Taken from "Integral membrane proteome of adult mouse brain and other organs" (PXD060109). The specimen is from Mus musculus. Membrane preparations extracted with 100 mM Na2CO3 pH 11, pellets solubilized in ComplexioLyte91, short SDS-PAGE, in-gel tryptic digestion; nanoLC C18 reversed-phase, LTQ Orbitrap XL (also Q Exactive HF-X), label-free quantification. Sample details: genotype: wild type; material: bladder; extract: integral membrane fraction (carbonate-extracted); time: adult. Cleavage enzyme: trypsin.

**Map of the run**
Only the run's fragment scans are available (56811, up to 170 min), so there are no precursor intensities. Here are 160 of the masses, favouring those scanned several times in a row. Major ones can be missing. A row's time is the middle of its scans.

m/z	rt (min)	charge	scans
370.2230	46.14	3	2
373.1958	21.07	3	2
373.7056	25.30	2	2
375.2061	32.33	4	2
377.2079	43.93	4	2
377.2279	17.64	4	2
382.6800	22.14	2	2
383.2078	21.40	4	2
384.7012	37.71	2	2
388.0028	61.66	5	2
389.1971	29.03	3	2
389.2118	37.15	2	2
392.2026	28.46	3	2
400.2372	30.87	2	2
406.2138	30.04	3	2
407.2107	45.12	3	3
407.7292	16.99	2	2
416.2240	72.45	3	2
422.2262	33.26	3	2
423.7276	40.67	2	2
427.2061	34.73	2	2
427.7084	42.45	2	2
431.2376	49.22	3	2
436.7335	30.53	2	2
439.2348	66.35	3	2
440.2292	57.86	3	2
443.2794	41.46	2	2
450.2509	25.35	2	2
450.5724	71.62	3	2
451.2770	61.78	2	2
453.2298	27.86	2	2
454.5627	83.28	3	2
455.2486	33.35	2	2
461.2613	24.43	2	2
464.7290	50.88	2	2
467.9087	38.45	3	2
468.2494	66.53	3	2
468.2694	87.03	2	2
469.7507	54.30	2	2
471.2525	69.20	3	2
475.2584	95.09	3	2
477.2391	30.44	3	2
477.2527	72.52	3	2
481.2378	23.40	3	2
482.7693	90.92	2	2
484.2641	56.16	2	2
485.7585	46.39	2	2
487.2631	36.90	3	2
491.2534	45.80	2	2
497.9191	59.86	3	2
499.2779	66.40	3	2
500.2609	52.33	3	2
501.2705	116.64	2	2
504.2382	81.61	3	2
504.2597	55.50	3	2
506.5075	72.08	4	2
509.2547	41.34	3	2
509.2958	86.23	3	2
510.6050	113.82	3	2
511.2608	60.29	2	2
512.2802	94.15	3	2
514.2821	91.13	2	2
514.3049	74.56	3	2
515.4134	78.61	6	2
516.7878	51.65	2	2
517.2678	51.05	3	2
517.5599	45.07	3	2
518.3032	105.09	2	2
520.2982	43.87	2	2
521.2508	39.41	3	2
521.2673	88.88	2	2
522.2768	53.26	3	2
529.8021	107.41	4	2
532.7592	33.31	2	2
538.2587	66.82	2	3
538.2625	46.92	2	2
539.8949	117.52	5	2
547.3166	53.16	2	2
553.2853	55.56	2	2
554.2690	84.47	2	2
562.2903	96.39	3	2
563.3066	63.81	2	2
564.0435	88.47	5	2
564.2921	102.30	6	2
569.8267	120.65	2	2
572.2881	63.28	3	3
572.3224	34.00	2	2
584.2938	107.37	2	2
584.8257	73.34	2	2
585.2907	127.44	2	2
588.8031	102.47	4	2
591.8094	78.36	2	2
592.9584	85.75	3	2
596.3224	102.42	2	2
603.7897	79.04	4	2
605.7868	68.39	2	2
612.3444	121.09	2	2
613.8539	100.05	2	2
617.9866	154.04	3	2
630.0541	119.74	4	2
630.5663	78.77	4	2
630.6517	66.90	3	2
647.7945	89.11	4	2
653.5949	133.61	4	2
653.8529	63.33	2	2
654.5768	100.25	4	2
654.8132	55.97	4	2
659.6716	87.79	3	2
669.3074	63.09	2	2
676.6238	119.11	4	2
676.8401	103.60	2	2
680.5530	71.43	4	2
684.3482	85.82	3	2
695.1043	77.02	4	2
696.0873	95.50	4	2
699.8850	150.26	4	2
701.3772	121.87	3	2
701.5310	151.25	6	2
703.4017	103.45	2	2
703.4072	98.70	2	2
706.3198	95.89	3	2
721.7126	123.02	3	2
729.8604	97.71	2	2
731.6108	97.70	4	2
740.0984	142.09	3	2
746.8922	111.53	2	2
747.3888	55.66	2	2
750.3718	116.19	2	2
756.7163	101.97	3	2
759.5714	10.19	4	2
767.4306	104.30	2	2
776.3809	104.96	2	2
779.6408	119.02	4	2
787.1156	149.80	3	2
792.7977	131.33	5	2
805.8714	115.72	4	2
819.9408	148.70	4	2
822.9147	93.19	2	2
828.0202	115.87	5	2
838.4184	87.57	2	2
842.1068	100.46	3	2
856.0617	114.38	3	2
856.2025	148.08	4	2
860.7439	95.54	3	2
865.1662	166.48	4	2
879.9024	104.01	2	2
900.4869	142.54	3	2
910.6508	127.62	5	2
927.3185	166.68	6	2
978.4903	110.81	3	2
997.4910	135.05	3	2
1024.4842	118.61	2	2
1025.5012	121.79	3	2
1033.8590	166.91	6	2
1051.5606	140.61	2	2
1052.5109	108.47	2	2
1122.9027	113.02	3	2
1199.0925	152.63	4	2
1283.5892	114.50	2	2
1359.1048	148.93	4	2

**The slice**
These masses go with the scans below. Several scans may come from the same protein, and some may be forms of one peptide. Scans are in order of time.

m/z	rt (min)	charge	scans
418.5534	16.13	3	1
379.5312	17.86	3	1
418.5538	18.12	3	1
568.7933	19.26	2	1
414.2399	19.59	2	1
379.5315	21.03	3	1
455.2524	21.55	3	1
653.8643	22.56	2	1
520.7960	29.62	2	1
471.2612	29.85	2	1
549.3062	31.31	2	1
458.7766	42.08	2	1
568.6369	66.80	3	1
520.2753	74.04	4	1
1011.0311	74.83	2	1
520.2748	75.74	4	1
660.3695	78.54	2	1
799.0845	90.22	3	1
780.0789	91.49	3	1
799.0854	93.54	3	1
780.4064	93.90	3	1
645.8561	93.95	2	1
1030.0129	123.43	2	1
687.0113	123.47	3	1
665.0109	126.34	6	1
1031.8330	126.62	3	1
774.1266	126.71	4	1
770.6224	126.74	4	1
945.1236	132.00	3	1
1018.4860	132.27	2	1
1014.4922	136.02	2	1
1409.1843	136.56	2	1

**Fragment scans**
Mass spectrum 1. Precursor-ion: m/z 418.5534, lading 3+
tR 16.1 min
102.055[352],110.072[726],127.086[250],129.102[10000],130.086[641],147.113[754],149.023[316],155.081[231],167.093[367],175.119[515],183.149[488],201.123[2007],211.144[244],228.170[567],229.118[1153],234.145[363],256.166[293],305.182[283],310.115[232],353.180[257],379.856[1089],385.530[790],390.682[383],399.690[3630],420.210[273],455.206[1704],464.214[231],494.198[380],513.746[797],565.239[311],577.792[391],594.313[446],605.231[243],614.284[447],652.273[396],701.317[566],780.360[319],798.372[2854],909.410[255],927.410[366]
Possible peptides: {"VKVEPSH[Carbamidomethyl]DASK": "high"}
Ions assigned: 129.10 -> y1-H2O+, 399.69 -> y7++, 798.37 -> y7+, 201.12 -> internal VE-CO, 455.21 -> y8-H2O++, 229.12 -> internal VE, 513.75 -> y9++, 385.53 -> y10+++, 147.11 -> y1+, 110.07 -> immonium H, 130.09 -> y1-NH3+, 228.17 -> b2+, 701.32 -> y6+, 614.28 -> y5+, 577.79 -> y10++, 390.68 -> y7-H2O++, 494.20 -> internal PSH[Carbamidomethyl]D, 927.41 -> y8+, 234.15 -> y2+, 102.06 -> immonium E, 780.36 -> y7-H2O+, 565.24 -> internal PSH[Carbamidomethyl]DA, 305.18 -> y3+, 420.21 -> y4+, 909.41 -> y8-H2O+, 211.14 -> b2-NH3+, 310.12 -> internal H[Carbamidomethyl]D, 464.21 -> y8++

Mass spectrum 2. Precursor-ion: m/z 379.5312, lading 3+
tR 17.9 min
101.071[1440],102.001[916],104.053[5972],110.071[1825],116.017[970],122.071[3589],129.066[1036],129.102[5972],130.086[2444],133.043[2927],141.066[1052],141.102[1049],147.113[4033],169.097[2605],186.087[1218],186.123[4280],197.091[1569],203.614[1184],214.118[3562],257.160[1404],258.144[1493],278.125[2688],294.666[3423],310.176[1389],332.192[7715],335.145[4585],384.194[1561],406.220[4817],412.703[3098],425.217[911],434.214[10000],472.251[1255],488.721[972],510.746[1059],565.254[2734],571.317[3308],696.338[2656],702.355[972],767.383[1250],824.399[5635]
Possible peptides: {"VNVGAGSH[Carbamidomethyl]PNK": "moderate"}
Ions assigned: 129.10 -> y1-H2O+, 824.40 -> y8+, 186.12 -> a2+, 147.11 -> y1+, 214.12 -> b2+, 412.70 -> y8++, 696.34 -> y6+, 130.09 -> y1-NH3+, 110.07 -> immonium H, 197.09 -> b2-NH3+, 384.19 -> y7++, 767.38 -> y7+, 186.09 -> internal GAG, 510.75 -> y10-NH3++

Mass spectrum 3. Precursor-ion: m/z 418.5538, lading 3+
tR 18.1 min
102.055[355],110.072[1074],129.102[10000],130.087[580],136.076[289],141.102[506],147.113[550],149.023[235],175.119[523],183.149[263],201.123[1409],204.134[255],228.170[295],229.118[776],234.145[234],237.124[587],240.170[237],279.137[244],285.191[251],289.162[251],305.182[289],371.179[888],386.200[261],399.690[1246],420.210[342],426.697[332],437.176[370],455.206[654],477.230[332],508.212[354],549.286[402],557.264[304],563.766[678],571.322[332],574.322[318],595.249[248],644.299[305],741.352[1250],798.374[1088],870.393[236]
Same precursor as scan 1, but 2 min later. A modification may sit on another residue here, which would move the fragments between the two sites. Shared peaks include scan 1's y1+, y2+, y3+ and y4+.
Possible peptides: {"[Carbamidomethyl]-VKVEPSHDASK": "high"}
Ions assigned: 129.10 -> a1+, 201.12 -> internal VE-CO, 741.35 -> y7+, 110.07 -> immonium H, 371.18 -> y7++, 229.12 -> internal VE, 130.09 -> y1-NH3+, 147.11 -> y1+, 549.29 -> y10++, 437.18 -> internal PSHD, 102.06 -> immonium E, 508.21 -> internal PSHDA, 420.21 -> y4+, 426.70 -> y8-H2O++, 644.30 -> y6+, 557.26 -> y5+, 228.17 -> internal KV, 305.18 -> y3+, 285.19 -> b2+, 595.25 -> internal PSHDAS, 279.14 -> y5++, 870.39 -> y8+, 234.15 -> y2+

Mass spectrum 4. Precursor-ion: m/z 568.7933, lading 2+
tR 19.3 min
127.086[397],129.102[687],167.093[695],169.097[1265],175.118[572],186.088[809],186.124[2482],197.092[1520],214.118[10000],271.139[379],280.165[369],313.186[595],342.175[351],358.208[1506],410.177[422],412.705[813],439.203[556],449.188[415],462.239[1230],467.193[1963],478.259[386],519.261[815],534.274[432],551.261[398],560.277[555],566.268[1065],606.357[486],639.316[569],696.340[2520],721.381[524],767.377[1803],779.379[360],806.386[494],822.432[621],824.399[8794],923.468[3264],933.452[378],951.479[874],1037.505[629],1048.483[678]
Possible peptides: {"VNVGAGSH[Carbamidomethyl]PNK": "moderate"}
Ions assigned: 214.12 -> b2+, 824.40 -> y8+, 923.47 -> y9+, 696.34 -> y6+, 186.12 -> a2+, 767.38 -> y7+, 197.09 -> b2-NH3+, 358.21 -> y3+, 462.24 -> y9++, 519.26 -> y10++, 412.71 -> y8++, 186.09 -> internal GAG, 129.10 -> y1-H2O+, 1037.51 -> y10+, 313.19 -> b3+, 639.32 -> y5+, 560.28 -> p-NH3++, 806.39 -> y8-H2O+, 534.27 -> y4-H2O+, 410.18 -> internal AGSH[Carbamidomethyl], 271.14 -> internal NVG, 779.38 -> b8+, 342.18 -> internal NVGA

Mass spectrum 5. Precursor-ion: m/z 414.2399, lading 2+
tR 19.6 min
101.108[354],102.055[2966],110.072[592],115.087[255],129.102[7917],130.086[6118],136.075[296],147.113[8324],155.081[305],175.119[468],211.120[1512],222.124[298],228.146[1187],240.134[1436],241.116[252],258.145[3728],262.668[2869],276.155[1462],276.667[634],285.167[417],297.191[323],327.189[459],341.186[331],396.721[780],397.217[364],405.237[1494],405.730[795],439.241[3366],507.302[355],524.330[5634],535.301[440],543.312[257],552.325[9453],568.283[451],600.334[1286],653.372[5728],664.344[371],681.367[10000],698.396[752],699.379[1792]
Possible peptides: {"ARGPGLEK": "very high"}
Ions assigned: 681.37 -> b7+, 552.33 -> b6+, 147.11 -> y1+, 129.10 -> y1-H2O+, 130.09 -> y1-NH3+, 653.37 -> a7+, 524.33 -> a6+, 258.15 -> y2-H2O+, 439.24 -> b5+, 102.06 -> immonium E, 211.12 -> b2-NH3+, 405.24 -> p-H2O++, 276.16 -> y2+, 600.33 -> y6+, 228.15 -> b2+, 405.73 -> p-NH3++, 276.67 -> b6++, 535.30 -> b6-NH3+, 285.17 -> b3+, 664.34 -> b7-NH3+, 101.11 -> immonium K, 341.19 -> b7++, 155.08 -> internal GP, 543.31 -> y5+

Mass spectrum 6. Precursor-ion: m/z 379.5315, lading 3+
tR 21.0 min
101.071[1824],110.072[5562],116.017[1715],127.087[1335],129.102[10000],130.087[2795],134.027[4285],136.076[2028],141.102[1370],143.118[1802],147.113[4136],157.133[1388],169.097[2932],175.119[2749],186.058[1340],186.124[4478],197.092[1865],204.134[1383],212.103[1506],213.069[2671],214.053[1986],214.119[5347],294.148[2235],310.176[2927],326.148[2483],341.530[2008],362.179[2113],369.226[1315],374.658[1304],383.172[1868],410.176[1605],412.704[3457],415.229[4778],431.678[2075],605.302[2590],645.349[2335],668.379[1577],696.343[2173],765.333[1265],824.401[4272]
Possible peptides: no confident match

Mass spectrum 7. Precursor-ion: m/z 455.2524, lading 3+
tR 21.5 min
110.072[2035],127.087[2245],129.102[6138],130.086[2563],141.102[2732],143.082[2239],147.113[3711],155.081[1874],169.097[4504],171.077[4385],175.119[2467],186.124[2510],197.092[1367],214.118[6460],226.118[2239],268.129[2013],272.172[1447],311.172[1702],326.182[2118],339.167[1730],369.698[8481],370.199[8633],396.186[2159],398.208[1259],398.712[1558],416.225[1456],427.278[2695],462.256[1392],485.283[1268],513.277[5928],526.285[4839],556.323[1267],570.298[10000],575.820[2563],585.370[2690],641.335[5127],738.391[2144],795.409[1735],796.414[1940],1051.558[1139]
Possible peptides: {"VNVGAGSH[Carbamidomethyl]PNKVK": "low"}
Ions assigned: 214.12 -> b2+, 129.10 -> y1-H2O+, 526.29 -> y10++, 147.11 -> y1+, 585.37 -> y5+, 130.09 -> y1-NH3+, 575.82 -> y11++, 186.12 -> a2+, 110.07 -> immonium H, 462.26 -> y8++, 197.09 -> b2-NH3+, 1051.56 -> y10+

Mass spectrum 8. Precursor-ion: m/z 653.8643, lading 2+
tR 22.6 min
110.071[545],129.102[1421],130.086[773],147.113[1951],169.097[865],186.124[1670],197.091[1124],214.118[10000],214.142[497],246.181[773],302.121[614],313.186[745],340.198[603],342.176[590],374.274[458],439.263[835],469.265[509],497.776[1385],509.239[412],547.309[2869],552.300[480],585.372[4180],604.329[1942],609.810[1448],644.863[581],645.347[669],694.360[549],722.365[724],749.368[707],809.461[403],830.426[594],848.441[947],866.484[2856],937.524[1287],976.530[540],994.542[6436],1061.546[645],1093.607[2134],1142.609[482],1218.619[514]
Possible peptides: {"VNVGAGSHPNKVK": "very high"}
Ions assigned: 214.12 -> b2+, 994.54 -> y10+, 585.37 -> y5+, 547.31 -> y11++, 866.48 -> y8+, 1093.61 -> y11+, 147.11 -> y1+, 604.33 -> y12++, 186.12 -> a2+, 129.10 -> y1-H2O+, 497.78 -> y10++, 937.52 -> y9+, 197.09 -> b2-NH3+, 439.26 -> internal PNKV, 130.09 -> y1-NH3+, 246.18 -> y2+, 313.19 -> b3+, 722.37 -> b8+, 645.35 -> p-NH3++, 1061.55 -> b11+, 340.20 -> internal PNK, 342.18 -> internal NVGA, 644.86 -> p-H2O++, 694.36 -> a8+, 110.07 -> immonium H, 976.53 -> y10-H2O+, 469.27 -> y9++, 1142.61 -> b12-H2O+, 374.27 -> y3+, 809.46 -> y7+

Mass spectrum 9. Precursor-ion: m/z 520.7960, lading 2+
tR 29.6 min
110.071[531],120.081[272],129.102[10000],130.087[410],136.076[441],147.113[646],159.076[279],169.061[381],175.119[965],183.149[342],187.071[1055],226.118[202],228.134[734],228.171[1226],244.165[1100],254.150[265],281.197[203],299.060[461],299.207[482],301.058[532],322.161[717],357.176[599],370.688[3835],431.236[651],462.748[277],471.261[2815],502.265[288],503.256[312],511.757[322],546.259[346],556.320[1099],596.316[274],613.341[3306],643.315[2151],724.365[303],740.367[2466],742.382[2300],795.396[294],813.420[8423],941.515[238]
Possible peptides: {"VKAEGPGLNR": "very high"}
Ions assigned: 813.42 -> y8+, 613.34 -> y6+, 471.26 -> y9++, 742.38 -> y7+, 228.17 -> b2+, 556.32 -> y5+, 175.12 -> y1+, 228.13 -> internal LN, 299.21 -> b3+, 462.75 -> y9-NH3++, 596.32 -> y6-NH3+, 941.52 -> y9+, 281.20 -> b3-H2O+
Probably mixed in: EGIPPDQQR, charge 2, m/z 520.26; its peaks: 187.07 -> b2+, 431.24 -> y3+, 546.26 -> y4+, 643.32 -> y5+, 740.37 -> y6+

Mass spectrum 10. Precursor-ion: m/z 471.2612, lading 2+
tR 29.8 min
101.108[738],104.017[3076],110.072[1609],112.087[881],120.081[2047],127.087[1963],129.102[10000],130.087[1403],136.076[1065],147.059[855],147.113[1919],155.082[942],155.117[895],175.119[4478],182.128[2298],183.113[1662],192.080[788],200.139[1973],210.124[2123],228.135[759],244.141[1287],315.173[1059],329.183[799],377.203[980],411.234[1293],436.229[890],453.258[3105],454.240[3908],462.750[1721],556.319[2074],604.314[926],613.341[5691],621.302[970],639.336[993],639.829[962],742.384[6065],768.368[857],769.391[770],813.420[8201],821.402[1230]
Relative to scan 9, the neutral mass is about 99.07 Da lighter. Shared peaks include that scan's y1+, y5+, y6+, y7+ and y8+. Moved by the same mass: scan 9's b3+ to 200.14 (b2+ here).
Possible peptides: {"KAEGPGLNR": "very high"}
Ions assigned: 813.42 -> y8+, 742.38 -> y7+, 613.34 -> y6+, 175.12 -> y1+, 182.13 -> b2-H2O+, 556.32 -> y5+, 200.14 -> b2+, 127.09 -> internal GP-CO, 462.75 -> p-NH3++, 183.11 -> b2-NH3+, 155.08 -> internal GP, 112.09 -> immonium R-NH3, 329.18 -> b3+, 228.14 -> internal LN, 101.11 -> a1+

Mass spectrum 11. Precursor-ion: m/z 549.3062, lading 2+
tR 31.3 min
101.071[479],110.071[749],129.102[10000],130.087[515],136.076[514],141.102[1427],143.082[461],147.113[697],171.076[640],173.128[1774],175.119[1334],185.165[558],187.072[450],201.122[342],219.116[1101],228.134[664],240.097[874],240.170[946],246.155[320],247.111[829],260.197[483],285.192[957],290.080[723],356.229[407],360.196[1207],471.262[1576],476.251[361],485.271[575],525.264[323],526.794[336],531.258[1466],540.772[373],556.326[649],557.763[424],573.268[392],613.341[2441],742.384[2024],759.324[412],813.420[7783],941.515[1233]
Compared with scan 9, the neutral mass is about 57.02 Da heavier. Shared peaks include that scan's y1+, y6+, y7+, y8+, y9+ and y9++. Shifted by that mass: scan 9's b2+ to 285.19, b3+ to 356.23.
Possible peptides: {"[Carbamidomethyl]-VKAEGPGLNR": "high"}
Ions assigned: 129.10 -> a1+, 813.42 -> y8+, 613.34 -> y6+, 742.38 -> y7+, 471.26 -> y9++, 175.12 -> y1+, 941.52 -> y9+, 285.19 -> b2+, 228.13 -> internal LN, 485.27 -> b4+, 187.07 -> internal EG, 356.23 -> b3+, 525.26 -> b5-NH3+

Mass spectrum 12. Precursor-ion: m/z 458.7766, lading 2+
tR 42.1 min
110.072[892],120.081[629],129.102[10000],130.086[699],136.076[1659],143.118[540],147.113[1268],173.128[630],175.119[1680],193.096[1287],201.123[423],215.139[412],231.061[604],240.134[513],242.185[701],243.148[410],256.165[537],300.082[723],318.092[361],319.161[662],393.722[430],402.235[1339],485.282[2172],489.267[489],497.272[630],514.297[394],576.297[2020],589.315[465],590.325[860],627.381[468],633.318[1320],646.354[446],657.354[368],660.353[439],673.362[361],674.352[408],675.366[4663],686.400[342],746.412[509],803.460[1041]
Possible peptides: {"IKVSGLGDK": "very high"}
Ions assigned: 129.10 -> y1-H2O+, 675.37 -> y7+, 576.30 -> y6+, 402.24 -> y8++, 147.11 -> y1+, 803.46 -> y8+, 242.19 -> b2+, 130.09 -> y1-NH3+, 319.16 -> y3+, 489.27 -> y5+, 393.72 -> y8-NH3++, 657.35 -> y7-H2O+

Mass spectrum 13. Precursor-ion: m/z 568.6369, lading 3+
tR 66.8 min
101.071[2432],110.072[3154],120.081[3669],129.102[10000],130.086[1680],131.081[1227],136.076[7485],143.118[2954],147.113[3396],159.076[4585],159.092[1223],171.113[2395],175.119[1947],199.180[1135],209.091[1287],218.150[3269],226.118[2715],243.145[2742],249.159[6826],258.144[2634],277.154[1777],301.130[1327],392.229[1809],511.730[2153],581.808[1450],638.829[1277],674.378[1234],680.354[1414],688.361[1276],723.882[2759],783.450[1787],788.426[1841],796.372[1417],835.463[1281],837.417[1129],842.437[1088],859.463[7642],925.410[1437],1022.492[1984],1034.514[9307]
Possible peptides: {"TGVAVNKPAE[Carbamidomethyl]FTVDAK": "moderate"}
Ions assigned: 129.10 -> y1-H2O+, 1034.51 -> y9+, 159.08 -> b2+, 120.08 -> immonium F, 147.11 -> y1+, 218.15 -> y2+, 723.88 -> y13++, 258.14 -> b3+, 130.09 -> y1-NH3+, 581.81 -> y10++, 680.35 -> y6+, 638.83 -> y11++, 688.36 -> y12++, 131.08 -> a2+

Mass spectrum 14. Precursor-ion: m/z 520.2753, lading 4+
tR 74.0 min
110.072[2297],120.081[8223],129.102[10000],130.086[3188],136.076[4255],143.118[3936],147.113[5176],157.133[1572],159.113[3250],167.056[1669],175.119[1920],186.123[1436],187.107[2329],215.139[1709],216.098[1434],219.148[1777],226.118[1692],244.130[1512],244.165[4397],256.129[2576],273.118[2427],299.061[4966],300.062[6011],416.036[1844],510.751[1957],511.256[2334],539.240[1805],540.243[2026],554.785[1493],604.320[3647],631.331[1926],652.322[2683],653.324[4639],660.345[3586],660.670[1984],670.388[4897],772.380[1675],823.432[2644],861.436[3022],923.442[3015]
Possible peptides: {"VSGLGDKVDVGKD[Carbamidomethyl]QEFTVK": "very low", "VSGLGDKVDVGKDQE[Carbamidomethyl]FTVK": "very low"}
Positional isomers that this scan does not fully resolve.
Ions assigned (first sequence): 129.10 -> y1-H2O+, 120.08 -> immonium F, 147.11 -> y1+, 653.32 -> y11-NH3++, 604.32 -> y10++, 660.35 -> y18+++, 159.11 -> a2+, 130.09 -> y1-NH3+, 861.44 -> y15++, 923.44 -> y7+, 511.26 -> b6-H2O+, 187.11 -> b2+, 631.33 -> y17+++, 226.12 -> b3-H2O+, 244.13 -> b3+, 554.79 -> y9++

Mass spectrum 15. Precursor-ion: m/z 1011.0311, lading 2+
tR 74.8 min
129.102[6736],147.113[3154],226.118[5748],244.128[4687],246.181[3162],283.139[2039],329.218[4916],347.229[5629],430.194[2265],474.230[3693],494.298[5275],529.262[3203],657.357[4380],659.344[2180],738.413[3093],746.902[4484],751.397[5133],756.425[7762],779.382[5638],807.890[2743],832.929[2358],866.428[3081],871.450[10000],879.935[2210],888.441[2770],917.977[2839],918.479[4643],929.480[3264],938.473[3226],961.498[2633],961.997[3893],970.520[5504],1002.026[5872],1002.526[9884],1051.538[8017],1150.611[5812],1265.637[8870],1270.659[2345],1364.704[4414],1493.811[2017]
Possible peptides: {"VSGLGDKVDVGKDQEFTVK": "very high"}
Ions assigned: 871.45 -> b9+, 1002.53 -> p-NH3++, 1265.64 -> y11+, 1051.54 -> y9+, 756.43 -> b8+, 129.10 -> y1-H2O+, 1002.03 -> p-H2O++, 1150.61 -> y10+, 226.12 -> b3-H2O+, 347.23 -> y3+, 970.52 -> b10+, 494.30 -> y4+, 751.40 -> y6+, 329.22 -> y3-H2O+, 244.13 -> b3+, 918.48 -> y17++ isotope, 746.90 -> y13++, 1364.70 -> y12+, 657.36 -> b7+, 962.00 -> y18++ isotope, 529.26 -> b6+, 246.18 -> y2+, 147.11 -> y1+, 738.41 -> b8-H2O+, 866.43 -> y7+, 917.98 -> y17++, 888.44 -> b17++, 961.50 -> y18++, 832.93 -> y15++, 1270.66 -> b13+, 879.94 -> b17-NH3++

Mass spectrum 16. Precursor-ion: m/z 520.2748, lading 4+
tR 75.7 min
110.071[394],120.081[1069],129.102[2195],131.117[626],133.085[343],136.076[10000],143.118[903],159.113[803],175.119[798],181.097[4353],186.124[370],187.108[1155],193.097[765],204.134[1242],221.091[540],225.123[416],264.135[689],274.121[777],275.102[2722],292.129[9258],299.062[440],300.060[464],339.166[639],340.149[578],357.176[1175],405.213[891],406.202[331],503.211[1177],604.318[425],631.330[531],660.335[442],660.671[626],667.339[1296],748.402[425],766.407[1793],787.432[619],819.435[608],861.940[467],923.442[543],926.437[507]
Possible peptides: {"VSGLGDKVDVGKD[Carbamidomethyl]QEFTVK": "very low", "VSGLGDKVDVGKDQE[Carbamidomethyl]FTVK": "very low", "VSGLGDKVDVGKDQEFTVK[Carbamidomethyl]": "very low"}
Positional isomers that this scan does not fully resolve.
Ions assigned (first sequence): 129.10 -> y1-H2O+, 766.41 -> y13-H2O++, 187.11 -> b2+, 120.08 -> immonium F, 159.11 -> a2+, 660.67 -> y18+++ isotope, 923.44 -> y7+, 631.33 -> y17+++, 660.34 -> y18+++, 604.32 -> y10++

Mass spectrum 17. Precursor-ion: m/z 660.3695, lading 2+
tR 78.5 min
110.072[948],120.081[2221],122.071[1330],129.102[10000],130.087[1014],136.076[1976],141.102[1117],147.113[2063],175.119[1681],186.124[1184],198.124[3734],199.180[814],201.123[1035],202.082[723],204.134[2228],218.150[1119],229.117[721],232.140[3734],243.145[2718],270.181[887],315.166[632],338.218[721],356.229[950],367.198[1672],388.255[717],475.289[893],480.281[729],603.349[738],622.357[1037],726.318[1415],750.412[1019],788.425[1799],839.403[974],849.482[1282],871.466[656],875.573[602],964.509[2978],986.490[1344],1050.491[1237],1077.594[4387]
Possible peptides: {"[Carbamidomethyl]-GKLDVQFSGLAK": "moderate", "GK[Carbamidomethyl]LDVQFSGLAK": "very low"}
Positional isomers that this scan does not fully resolve.
Ions assigned (first sequence): 129.10 -> y1-H2O+, 1077.59 -> y10+, 964.51 -> y9+, 243.15 -> b2+, 120.08 -> immonium F, 147.11 -> y1+, 367.20 -> y7-NH3++, 849.48 -> y8+, 218.15 -> y2+, 622.36 -> y6+, 201.12 -> y2-NH3+, 750.41 -> y7+, 130.09 -> y1-NH3+, 356.23 -> b3+, 475.29 -> y5+, 603.35 -> y11++, 338.22 -> b3-H2O+, 388.26 -> y4+

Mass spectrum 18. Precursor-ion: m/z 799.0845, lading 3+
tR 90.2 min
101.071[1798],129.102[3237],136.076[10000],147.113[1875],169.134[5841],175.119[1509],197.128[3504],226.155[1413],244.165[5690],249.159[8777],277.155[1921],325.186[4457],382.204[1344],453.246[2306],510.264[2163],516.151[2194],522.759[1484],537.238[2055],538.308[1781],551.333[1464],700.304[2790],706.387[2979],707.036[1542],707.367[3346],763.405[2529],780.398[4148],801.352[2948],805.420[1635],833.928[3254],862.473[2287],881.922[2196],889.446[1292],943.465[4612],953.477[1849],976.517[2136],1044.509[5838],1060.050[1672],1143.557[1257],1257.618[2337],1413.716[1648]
Possible peptides: {"YIPVQQGPVGVNVTYGGDH[Carbamidomethyl]IPK": "moderate"}
Ions assigned: 136.08 -> immonium Y, 249.16 -> a2+, 169.13 -> internal PV-CO, 1044.51 -> y9+, 244.17 -> y2+, 943.47 -> y8+, 325.19 -> internal PVQ, 780.40 -> y7+, 197.13 -> internal PV, 707.37 -> y13++, 833.93 -> y16++, 129.10 -> y1-H2O+, 1257.62 -> y11+, 453.25 -> internal PVQQ, 510.26 -> internal PVQQG, 277.16 -> b2+, 147.11 -> y1+, 953.48 -> y18-NH3++, 101.07 -> immonium Q, 1060.05 -> y20++, 1413.72 -> y13+, 805.42 -> y15++, 707.04 -> y20+++, 522.76 -> y9++, 551.33 -> y4+, 226.16 -> y2-H2O+, 889.45 -> y17-NH3++

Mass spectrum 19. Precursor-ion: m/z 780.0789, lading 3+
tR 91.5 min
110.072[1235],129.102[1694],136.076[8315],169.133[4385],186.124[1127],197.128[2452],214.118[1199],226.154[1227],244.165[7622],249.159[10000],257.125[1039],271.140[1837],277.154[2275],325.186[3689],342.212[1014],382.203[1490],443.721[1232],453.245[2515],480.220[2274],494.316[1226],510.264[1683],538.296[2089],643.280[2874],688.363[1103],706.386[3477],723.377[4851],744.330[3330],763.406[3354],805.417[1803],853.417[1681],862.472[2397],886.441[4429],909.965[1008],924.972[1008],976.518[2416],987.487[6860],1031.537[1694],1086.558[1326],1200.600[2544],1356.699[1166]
Possible peptides: {"YIPVQQGPVGVNVTYGGDHIPK": "high"}
Ions assigned: 249.16 -> a2+, 136.08 -> immonium Y, 244.17 -> y2+, 987.49 -> y9+, 723.38 -> y7+, 886.44 -> y8+, 169.13 -> internal PV-CO, 325.19 -> internal PVQ, 1200.60 -> y11+, 453.25 -> internal PVQQ, 197.13 -> internal PV, 277.15 -> b2+, 271.14 -> internal GVN, 805.42 -> y16++, 129.10 -> y1-H2O+, 1031.54 -> y20++, 510.26 -> internal PVQQG, 1086.56 -> y10+, 110.07 -> immonium H, 443.72 -> y8++, 226.15 -> y2-H2O+, 214.12 -> internal VN, 1356.70 -> y13+, 186.12 -> internal VN-CO, 257.13 -> internal QQ, 924.97 -> y18-NH3++

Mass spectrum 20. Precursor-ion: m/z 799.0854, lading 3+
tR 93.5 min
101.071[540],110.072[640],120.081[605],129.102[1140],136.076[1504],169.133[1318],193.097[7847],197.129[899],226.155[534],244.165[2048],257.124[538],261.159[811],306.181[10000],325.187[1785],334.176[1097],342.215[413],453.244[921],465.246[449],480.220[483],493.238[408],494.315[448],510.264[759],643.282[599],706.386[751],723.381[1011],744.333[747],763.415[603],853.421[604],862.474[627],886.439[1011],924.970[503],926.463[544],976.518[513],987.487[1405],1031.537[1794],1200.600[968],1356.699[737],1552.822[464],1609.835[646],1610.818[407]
Possible peptides: unknown

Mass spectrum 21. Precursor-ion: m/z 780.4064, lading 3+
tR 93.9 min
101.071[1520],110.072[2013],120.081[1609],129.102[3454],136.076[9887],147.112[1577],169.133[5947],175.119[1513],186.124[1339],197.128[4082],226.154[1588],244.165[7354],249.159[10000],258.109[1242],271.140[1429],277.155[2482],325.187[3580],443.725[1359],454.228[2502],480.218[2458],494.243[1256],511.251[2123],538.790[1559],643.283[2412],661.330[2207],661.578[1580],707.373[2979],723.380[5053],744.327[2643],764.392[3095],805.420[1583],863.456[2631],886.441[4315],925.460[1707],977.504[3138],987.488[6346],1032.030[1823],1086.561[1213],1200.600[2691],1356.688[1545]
Possible peptides: {"YIPVQQ[Deamidated]GPVGVNVTYGGDHIPK": "low", "YIPVQ[Deamidated]QGPVGVNVTYGGDHIPK": "low"}
Positional isomers that this scan does not fully resolve.
Ions assigned (first sequence): 249.16 -> a2+, 136.08 -> immonium Y, 244.17 -> y2+, 987.49 -> y9+, 169.13 -> internal PV-CO, 723.38 -> y7+, 886.44 -> y8+, 197.13 -> internal PV, 325.19 -> internal PVQ, 129.10 -> y1-H2O+, 1200.60 -> y11+, 454.23 -> internal PVQQ[Deamidated], 277.16 -> b2+, 511.25 -> internal PVQQ[Deamidated]G, 110.07 -> immonium H, 1032.03 -> y20++, 925.46 -> y18-NH3++, 226.15 -> y2-H2O+, 805.42 -> y16++, 147.11 -> y1+, 1356.69 -> y13+, 101.07 -> immonium Q, 271.14 -> internal GVN, 443.73 -> y8++, 494.24 -> y9++, 258.11 -> internal QQ[Deamidated], 1086.56 -> y10+

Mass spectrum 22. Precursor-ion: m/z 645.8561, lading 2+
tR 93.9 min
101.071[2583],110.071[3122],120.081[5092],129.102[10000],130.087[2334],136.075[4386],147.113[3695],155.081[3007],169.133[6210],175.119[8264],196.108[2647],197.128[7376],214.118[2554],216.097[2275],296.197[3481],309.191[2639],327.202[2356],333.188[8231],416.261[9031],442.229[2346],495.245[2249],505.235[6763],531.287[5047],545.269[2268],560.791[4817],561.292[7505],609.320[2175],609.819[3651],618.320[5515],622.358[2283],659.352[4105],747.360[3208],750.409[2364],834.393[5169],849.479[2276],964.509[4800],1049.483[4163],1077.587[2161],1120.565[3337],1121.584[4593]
Possible peptides: {"[Formyl]-GKLDVQFSGLAK": "moderate", "GK[Formyl]LDVQFSGLAK": "very low"}
Positional isomers that this scan does not fully resolve.
Ions assigned (first sequence): 129.10 -> y1-H2O+, 120.08 -> immonium F, 964.51 -> y9+, 147.11 -> y1+, 196.11 -> b2-H2O+, 309.19 -> b3-H2O+, 101.07 -> immonium Q, 214.12 -> b2+, 750.41 -> y7+, 327.20 -> b3+, 442.23 -> b4+, 130.09 -> y1-NH3+, 622.36 -> y6+, 849.48 -> y8+, 1077.59 -> y10+

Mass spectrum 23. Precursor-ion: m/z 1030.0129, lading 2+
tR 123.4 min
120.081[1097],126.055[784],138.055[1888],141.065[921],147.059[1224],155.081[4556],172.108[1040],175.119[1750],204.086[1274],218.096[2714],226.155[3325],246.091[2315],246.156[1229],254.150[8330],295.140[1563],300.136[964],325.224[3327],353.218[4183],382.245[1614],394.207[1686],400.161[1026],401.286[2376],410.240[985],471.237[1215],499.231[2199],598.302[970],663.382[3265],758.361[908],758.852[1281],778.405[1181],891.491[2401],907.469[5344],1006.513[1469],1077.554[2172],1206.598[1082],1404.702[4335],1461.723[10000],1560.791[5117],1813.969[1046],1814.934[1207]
Possible peptides: {"C[Propionamide]APGVVGPTEADIDFDIIR": "moderate"}
Ions assigned: 1461.72 -> y13+, 254.15 -> internal PGV, 907.47 -> y17++, 1560.79 -> y14+, 155.08 -> internal PG, 1404.70 -> y12+, 353.22 -> internal PGVV, 663.38 -> y5+, 218.10 -> a2+, 891.49 -> y7+, 401.29 -> y3+, 246.09 -> b2+, 499.23 -> b5+, 1077.55 -> y9+, 175.12 -> y1+, 1006.51 -> y8+, 147.06 -> a1+, 471.24 -> a5+, 778.41 -> y6+, 120.08 -> immonium F, 1206.60 -> y10+, 400.16 -> b4+, 410.24 -> internal PGVVG, 598.30 -> b6+

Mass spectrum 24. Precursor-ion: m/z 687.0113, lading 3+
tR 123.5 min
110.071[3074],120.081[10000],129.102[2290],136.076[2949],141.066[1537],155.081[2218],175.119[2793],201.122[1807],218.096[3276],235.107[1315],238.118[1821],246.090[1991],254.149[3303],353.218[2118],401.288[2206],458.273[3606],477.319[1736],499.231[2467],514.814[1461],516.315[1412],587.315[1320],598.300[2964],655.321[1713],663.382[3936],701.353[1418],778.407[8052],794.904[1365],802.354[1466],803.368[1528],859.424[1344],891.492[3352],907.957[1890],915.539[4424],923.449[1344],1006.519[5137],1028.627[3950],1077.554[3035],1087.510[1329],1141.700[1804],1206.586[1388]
Possible peptides: {"C[Propionamide]APGVVGPTEADIDFDIIR": "moderate"}
Ions assigned: 120.08 -> immonium F, 778.41 -> y6+, 1006.52 -> y8+, 663.38 -> y5+, 891.49 -> y7+, 254.15 -> internal PGV, 218.10 -> a2+, 1077.55 -> y9+, 598.30 -> b6+, 175.12 -> y1+, 499.23 -> b5+, 155.08 -> internal PG, 401.29 -> y3+, 353.22 -> internal PGVV, 246.09 -> b2+, 655.32 -> b7+, 516.32 -> y4+, 1206.59 -> y10+

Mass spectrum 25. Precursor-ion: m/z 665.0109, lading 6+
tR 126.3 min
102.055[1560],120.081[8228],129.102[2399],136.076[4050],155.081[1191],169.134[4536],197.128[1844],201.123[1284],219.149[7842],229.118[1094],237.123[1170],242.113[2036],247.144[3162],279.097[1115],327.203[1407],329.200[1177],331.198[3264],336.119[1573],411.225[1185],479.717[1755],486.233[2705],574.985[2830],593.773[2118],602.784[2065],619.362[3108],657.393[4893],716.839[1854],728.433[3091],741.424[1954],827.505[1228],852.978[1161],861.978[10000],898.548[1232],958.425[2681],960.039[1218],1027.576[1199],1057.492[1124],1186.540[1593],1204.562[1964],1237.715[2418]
Possible peptides: {"FVPREEGPYEVEVTYDGVPVPGSPFPLEAVAPTKPSK": "high"}
Ions assigned: 861.98 -> y17++, 120.08 -> immonium F, 219.15 -> a2+, 657.39 -> y6+, 169.13 -> internal VP-CO, 136.08 -> immonium Y, 331.20 -> y3+, 247.14 -> b2+, 619.36 -> y12++, 728.43 -> y7+, 574.99 -> y17+++, 486.23 -> internal PGSPF, 1237.72 -> y12+, 129.10 -> y1-H2O+, 593.77 -> b10-H2O++, 602.78 -> b10++, 242.11 -> internal PGS, 1204.56 -> b10+, 741.42 -> y14++, 716.84 -> b12++, 197.13 -> internal VP, 1186.54 -> b10-H2O+, 336.12 -> internal YDG, 102.06 -> immonium E, 327.20 -> internal PTK, 201.12 -> internal VT, 898.55 -> y9+, 827.51 -> y8+, 960.04 -> y19++, 1027.58 -> y10+, 155.08 -> internal GP, 411.23 -> internal PLEA, 329.20 -> y6++, 852.98 -> y17-H2O++, 279.10 -> internal YD, 229.12 -> internal EV

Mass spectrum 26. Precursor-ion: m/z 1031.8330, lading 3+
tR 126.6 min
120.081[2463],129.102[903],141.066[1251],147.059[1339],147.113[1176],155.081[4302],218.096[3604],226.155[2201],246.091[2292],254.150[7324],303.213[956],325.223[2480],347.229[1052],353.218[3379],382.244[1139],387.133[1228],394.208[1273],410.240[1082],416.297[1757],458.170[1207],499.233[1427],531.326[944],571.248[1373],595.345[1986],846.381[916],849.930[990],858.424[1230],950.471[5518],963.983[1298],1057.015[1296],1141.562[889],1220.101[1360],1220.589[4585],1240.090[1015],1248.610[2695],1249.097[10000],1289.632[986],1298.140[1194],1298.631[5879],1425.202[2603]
Possible peptides: {"C[Propionamide]APGVVGPTEADIDFDIIRNDNDTFTVK": "low"}
Ions assigned: 254.15 -> internal PGV, 218.10 -> a2+, 353.22 -> internal PGVV, 1248.61 -> y22++, 120.08 -> immonium F, 246.09 -> b2+, 595.35 -> y5+, 499.23 -> b5+, 147.06 -> a1+, 1298.14 -> y23++, 147.11 -> y1+, 410.24 -> internal PGVVG, 347.23 -> y3+, 1240.09 -> y22-NH3++, 1289.63 -> y23-NH3++, 129.10 -> y1-H2O+

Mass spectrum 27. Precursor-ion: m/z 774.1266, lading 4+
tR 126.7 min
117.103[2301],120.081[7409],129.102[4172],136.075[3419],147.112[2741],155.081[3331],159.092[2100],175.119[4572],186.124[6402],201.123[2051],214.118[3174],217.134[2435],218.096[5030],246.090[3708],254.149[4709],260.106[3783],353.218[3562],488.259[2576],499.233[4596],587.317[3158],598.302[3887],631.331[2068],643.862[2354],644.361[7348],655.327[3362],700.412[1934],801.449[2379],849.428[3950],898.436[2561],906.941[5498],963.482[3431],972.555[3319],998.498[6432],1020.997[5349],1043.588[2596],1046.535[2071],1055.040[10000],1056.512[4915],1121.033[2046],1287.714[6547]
Possible peptides: {"C[Propionamide]APGVVGPTEADIDFDIIRNDNDTFTVK": "low"}
Ions assigned: 120.08 -> immonium F, 906.94 -> y15++, 1021.00 -> b19++, 218.10 -> a2+, 1056.51 -> y18++, 254.15 -> internal PGV, 499.23 -> b5+, 129.10 -> y1-H2O+, 849.43 -> y14++, 598.30 -> b6+, 246.09 -> b2+, 353.22 -> internal PGVV, 963.48 -> y16++, 655.33 -> b7+, 147.11 -> y1+, 898.44 -> y15-NH3++, 1121.03 -> y19++

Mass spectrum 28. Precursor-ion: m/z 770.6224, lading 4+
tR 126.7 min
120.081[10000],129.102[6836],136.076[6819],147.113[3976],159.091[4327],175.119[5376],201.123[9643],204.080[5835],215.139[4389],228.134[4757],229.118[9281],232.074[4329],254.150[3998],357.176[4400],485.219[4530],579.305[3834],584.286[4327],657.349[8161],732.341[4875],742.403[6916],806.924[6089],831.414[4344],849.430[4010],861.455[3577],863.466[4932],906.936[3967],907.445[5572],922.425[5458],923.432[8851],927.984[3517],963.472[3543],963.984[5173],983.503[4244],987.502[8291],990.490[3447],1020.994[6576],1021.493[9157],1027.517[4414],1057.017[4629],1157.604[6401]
Possible peptides: {"C[Carbamidomethyl]APGVVGPTEADIDFDIIRNDNDTFTVK": "high"}
Ions assigned: 120.08 -> immonium F, 1021.49 -> b11-H2O+, 129.10 -> y1-H2O+, 1020.99 -> y17++, 204.08 -> a2+, 907.45 -> y15++ isotope, 922.43 -> y8-NH3+, 485.22 -> b5+, 232.07 -> b2+, 584.29 -> b6+, 849.43 -> y14++, 254.15 -> internal PGV, 147.11 -> y1+, 906.94 -> y15++, 963.47 -> y16++

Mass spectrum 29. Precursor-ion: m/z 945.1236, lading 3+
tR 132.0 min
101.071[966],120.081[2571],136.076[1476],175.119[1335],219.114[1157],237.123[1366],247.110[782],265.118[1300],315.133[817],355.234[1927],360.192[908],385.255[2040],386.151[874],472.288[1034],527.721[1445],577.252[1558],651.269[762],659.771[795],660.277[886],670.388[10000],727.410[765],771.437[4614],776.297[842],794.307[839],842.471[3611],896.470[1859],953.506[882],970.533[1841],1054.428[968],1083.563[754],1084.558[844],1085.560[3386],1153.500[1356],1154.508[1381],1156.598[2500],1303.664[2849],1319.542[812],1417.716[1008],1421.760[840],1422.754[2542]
Possible peptides: {"YTPC[Carbamidomethyl]GAGSYTIM[Oxidation]VLFADQATPTSPIR": "high"}
Ions assigned: 670.39 -> y6+, 771.44 -> y7+, 842.47 -> y8+, 1085.56 -> y10+, 1303.66 -> y12+, 120.08 -> immonium F, 1156.60 -> y11+, 385.26 -> y3+, 970.53 -> y9+, 136.08 -> immonium Y, 1154.51 -> b11-H2O+ isotope, 237.12 -> a2+, 1153.50 -> b11-H2O+, 175.12 -> y1+, 265.12 -> b2+, 219.11 -> internal FA, 472.29 -> y4+, 101.07 -> immonium Q, 360.19 -> internal IM[Oxidation]V, 953.51 -> y9-NH3+, 386.15 -> internal PC[Carbamidomethyl]GA, 776.30 -> b8-H2O+, 794.31 -> b8+, 247.11 -> b2-H2O+

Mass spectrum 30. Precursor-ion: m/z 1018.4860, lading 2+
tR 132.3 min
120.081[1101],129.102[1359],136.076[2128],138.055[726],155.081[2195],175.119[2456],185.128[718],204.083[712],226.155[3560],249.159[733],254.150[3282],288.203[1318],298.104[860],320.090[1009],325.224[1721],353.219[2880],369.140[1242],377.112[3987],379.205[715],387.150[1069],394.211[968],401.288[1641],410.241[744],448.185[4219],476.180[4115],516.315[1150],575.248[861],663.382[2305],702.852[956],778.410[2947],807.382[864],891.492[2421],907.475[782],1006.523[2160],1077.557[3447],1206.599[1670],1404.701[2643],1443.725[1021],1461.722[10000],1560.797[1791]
Possible peptides: {"C[Trioxidation]APGVVGPTEADIDFDIIR": "high"}
Ions assigned: 1461.72 -> y13+, 448.19 -> a5+, 476.18 -> b5+, 377.11 -> b4+, 1077.56 -> y9+, 254.15 -> internal PGV, 778.41 -> y6+, 353.22 -> internal PGVV, 1404.70 -> y12+, 175.12 -> y1+, 891.49 -> y7+, 663.38 -> y5+, 155.08 -> internal PG, 1006.52 -> y8+, 1560.80 -> y14+, 1206.60 -> y10+, 401.29 -> y3+, 288.20 -> y2+, 516.32 -> y4+, 120.08 -> immonium F, 320.09 -> b3+, 702.85 -> y12++, 575.25 -> b6+, 907.48 -> y17++, 410.24 -> internal PGVVG

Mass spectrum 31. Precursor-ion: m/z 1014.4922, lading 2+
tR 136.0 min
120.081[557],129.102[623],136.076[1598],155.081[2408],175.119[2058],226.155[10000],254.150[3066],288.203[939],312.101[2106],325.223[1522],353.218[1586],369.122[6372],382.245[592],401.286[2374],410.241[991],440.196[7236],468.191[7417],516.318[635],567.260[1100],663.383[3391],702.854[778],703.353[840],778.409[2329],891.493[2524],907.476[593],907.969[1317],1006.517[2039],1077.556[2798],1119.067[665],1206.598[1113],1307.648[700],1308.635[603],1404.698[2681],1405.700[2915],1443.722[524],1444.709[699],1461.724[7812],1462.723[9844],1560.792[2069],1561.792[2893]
Relative to scan 30, this peptide measures about 7.99 Da lighter. Recurring here: that scan's y8+, y9+, y10+, y12+, y12++, y13+, y14+ and y17++. Moved by the same mass: that scan's b3+ to 312.10, b4+ to 369.12, b5+ to 468.19, b6+ to 567.26.
Possible peptides: {"C[Pyro-carbamidomethyl]APGVVGPTEADIDFDIIR": "moderate"}
Ions assigned: 1462.72 -> y13+ isotope, 1461.72 -> y13+, 468.19 -> b5+, 440.20 -> a5+, 369.12 -> b4+, 663.38 -> y5+, 254.15 -> internal PGV, 1405.70 -> y12+ isotope, 1561.79 -> y14+ isotope, 1077.56 -> y9+, 1404.70 -> y12+, 891.49 -> y7+, 155.08 -> internal PG, 401.29 -> y3+, 778.41 -> y6+, 312.10 -> b3+, 1560.79 -> y14+, 175.12 -> y1+, 1006.52 -> y8+, 353.22 -> internal PGVV, 1206.60 -> y10+, 567.26 -> b6+, 410.24 -> internal PGVVG, 288.20 -> y2+, 703.35 -> y12++ isotope, 702.85 -> y12++, 1307.65 -> y11+, 516.32 -> y4+, 907.48 -> y17++, 120.08 -> immonium F, 1443.72 -> y13-H2O+

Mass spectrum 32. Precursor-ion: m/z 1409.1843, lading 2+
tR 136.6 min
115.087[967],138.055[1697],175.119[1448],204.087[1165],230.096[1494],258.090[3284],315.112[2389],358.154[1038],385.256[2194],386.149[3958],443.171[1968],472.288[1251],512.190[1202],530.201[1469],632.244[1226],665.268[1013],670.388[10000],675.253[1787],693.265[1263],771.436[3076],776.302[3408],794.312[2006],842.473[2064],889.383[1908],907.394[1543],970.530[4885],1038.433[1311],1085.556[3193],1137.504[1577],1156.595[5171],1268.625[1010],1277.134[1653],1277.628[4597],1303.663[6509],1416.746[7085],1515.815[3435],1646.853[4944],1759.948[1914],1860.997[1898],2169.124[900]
Compared with scan 29, this peptide measures about 15.99 Da lighter. Recurring here: scan 29's y4+, y6+, y7+, y8+, y9+, y10+, y11+ and y12+.
Possible peptides: {"YTPC[Carbamidomethyl]GAGSYTIMVLFADQATPTSPIR": "very high"}
Ions assigned: 670.39 -> y6+, 1416.75 -> y13+, 1303.66 -> y12+, 1156.60 -> y11+, 1646.85 -> y15+, 970.53 -> y9+, 1277.63 -> y24++ isotope, 386.15 -> internal PC[Carbamidomethyl]GA, 1515.82 -> y14+, 776.30 -> b8-H2O+, 258.09 -> internal PC[Carbamidomethyl], 1085.56 -> y10+, 771.44 -> y7+, 315.11 -> internal PC[Carbamidomethyl]G, 385.26 -> y3+, 842.47 -> y8+, 794.31 -> b8+, 443.17 -> internal PC[Carbamidomethyl]GAG, 1759.95 -> y16+, 1861.00 -> y17+, 1277.13 -> y24++, 230.10 -> internal PC[Carbamidomethyl]-CO, 530.20 -> internal PC[Carbamidomethyl]GAGS, 175.12 -> y1+, 472.29 -> y4+, 632.24 -> b6-H2O+, 1268.63 -> y24-NH3++

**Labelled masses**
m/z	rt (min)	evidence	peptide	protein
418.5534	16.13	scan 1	VKVEPSH[Carbamidomethyl]DASK	Flna
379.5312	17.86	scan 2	VNVGAGSH[Carbamidomethyl]PNK (uncertain)	Flna, if the peptide is right
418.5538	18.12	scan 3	[Carbamidomethyl]-VKVEPSHDASK	Flna
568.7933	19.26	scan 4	VNVGAGSH[Carbamidomethyl]PNK (uncertain)	Flna, if the peptide is right
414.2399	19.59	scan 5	ARGPGLEK	Flna
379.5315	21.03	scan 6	unlabelled	-
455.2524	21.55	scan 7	VNVGAGSH[Carbamidomethyl]PNKVK (only a guess)	Flna, if the peptide is right
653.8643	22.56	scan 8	VNVGAGSHPNKVK	Flna
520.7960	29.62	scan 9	VKAEGPGLNR	Flna
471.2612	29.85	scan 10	KAEGPGLNR	Flna
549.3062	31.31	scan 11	[Carbamidomethyl]-VKAEGPGLNR	Flna
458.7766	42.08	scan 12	IKVSGLGDK	Flna
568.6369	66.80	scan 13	TGVAVNKPAE[Carbamidomethyl]FTVDAK (uncertain)	Flna, if the peptide is right
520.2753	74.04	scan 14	VSGLGDKVDVGKD[Carbamidomethyl]QEFTVK (only a guess)	Flna, if the peptide is right
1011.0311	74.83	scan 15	VSGLGDKVDVGKDQEFTVK	Flna
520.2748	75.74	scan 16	VSGLGDKVDVGKD[Carbamidomethyl]QEFTVK (only a guess)	Flna, if the peptide is right
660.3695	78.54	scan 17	[Carbamidomethyl]-GKLDVQFSGLAK (site uncertain)	Flna
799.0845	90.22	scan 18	YIPVQQGPVGVNVTYGGDH[Carbamidomethyl]IPK (uncertain)	Flna, if the peptide is right
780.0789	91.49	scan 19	YIPVQQGPVGVNVTYGGDHIPK	Flna
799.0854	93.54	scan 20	unlabelled	-
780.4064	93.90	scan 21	YIPVQQ[Deamidated]GPVGVNVTYGGDHIPK (site uncertain)	Flna
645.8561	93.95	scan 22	[Formyl]-GKLDVQFSGLAK (uncertain)	Flna, if the peptide is right
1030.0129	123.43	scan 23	C[Propionamide]APGVVGPTEADIDFDIIR (uncertain)	Flna, if the peptide is right
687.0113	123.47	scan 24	C[Propionamide]APGVVGPTEADIDFDIIR (uncertain)	Flna, if the peptide is right
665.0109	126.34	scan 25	FVPREEGPYEVEVTYDGVPVPGSPFPLEAVAPTKPSK	Flna
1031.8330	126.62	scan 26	C[Propionamide]APGVVGPTEADIDFDIIRNDNDTFTVK (only a guess)	Flna, if the peptide is right
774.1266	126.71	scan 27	C[Propionamide]APGVVGPTEADIDFDIIRNDNDTFTVK (only a guess)	Flna, if the peptide is right
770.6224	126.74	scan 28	C[Carbamidomethyl]APGVVGPTEADIDFDIIRNDNDTFTVK	Flna
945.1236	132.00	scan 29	YTPC[Carbamidomethyl]GAGSYTIM[Oxidation]VLFADQATPTSPIR	Flna
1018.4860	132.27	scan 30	C[Trioxidation]APGVVGPTEADIDFDIIR	Flna
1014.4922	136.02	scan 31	C[Pyro-carbamidomethyl]APGVVGPTEADIDFDIIR (uncertain)	Flna, if the peptide is right
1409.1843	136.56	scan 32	YTPC[Carbamidomethyl]GAGSYTIMVLFADQATPTSPIR	Flna

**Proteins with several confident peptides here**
- Scans 1, 3, 5, 8, 9, 10, 11, 12, 15, 17, 19, 21, 25, 28, 29, 30 and 32: 13 peptides of Filamin-A (Flna, Q8BTM8). These scans cover residues 677-684, 761-773, 810-884, 905-916, 937-958, 974-994 and 1033-1069 of its 2647 residues. Scans 2, 4, 7, 13, 14, 16, 18, 22, 23, 24, 26, 27 and 31 may belong here too.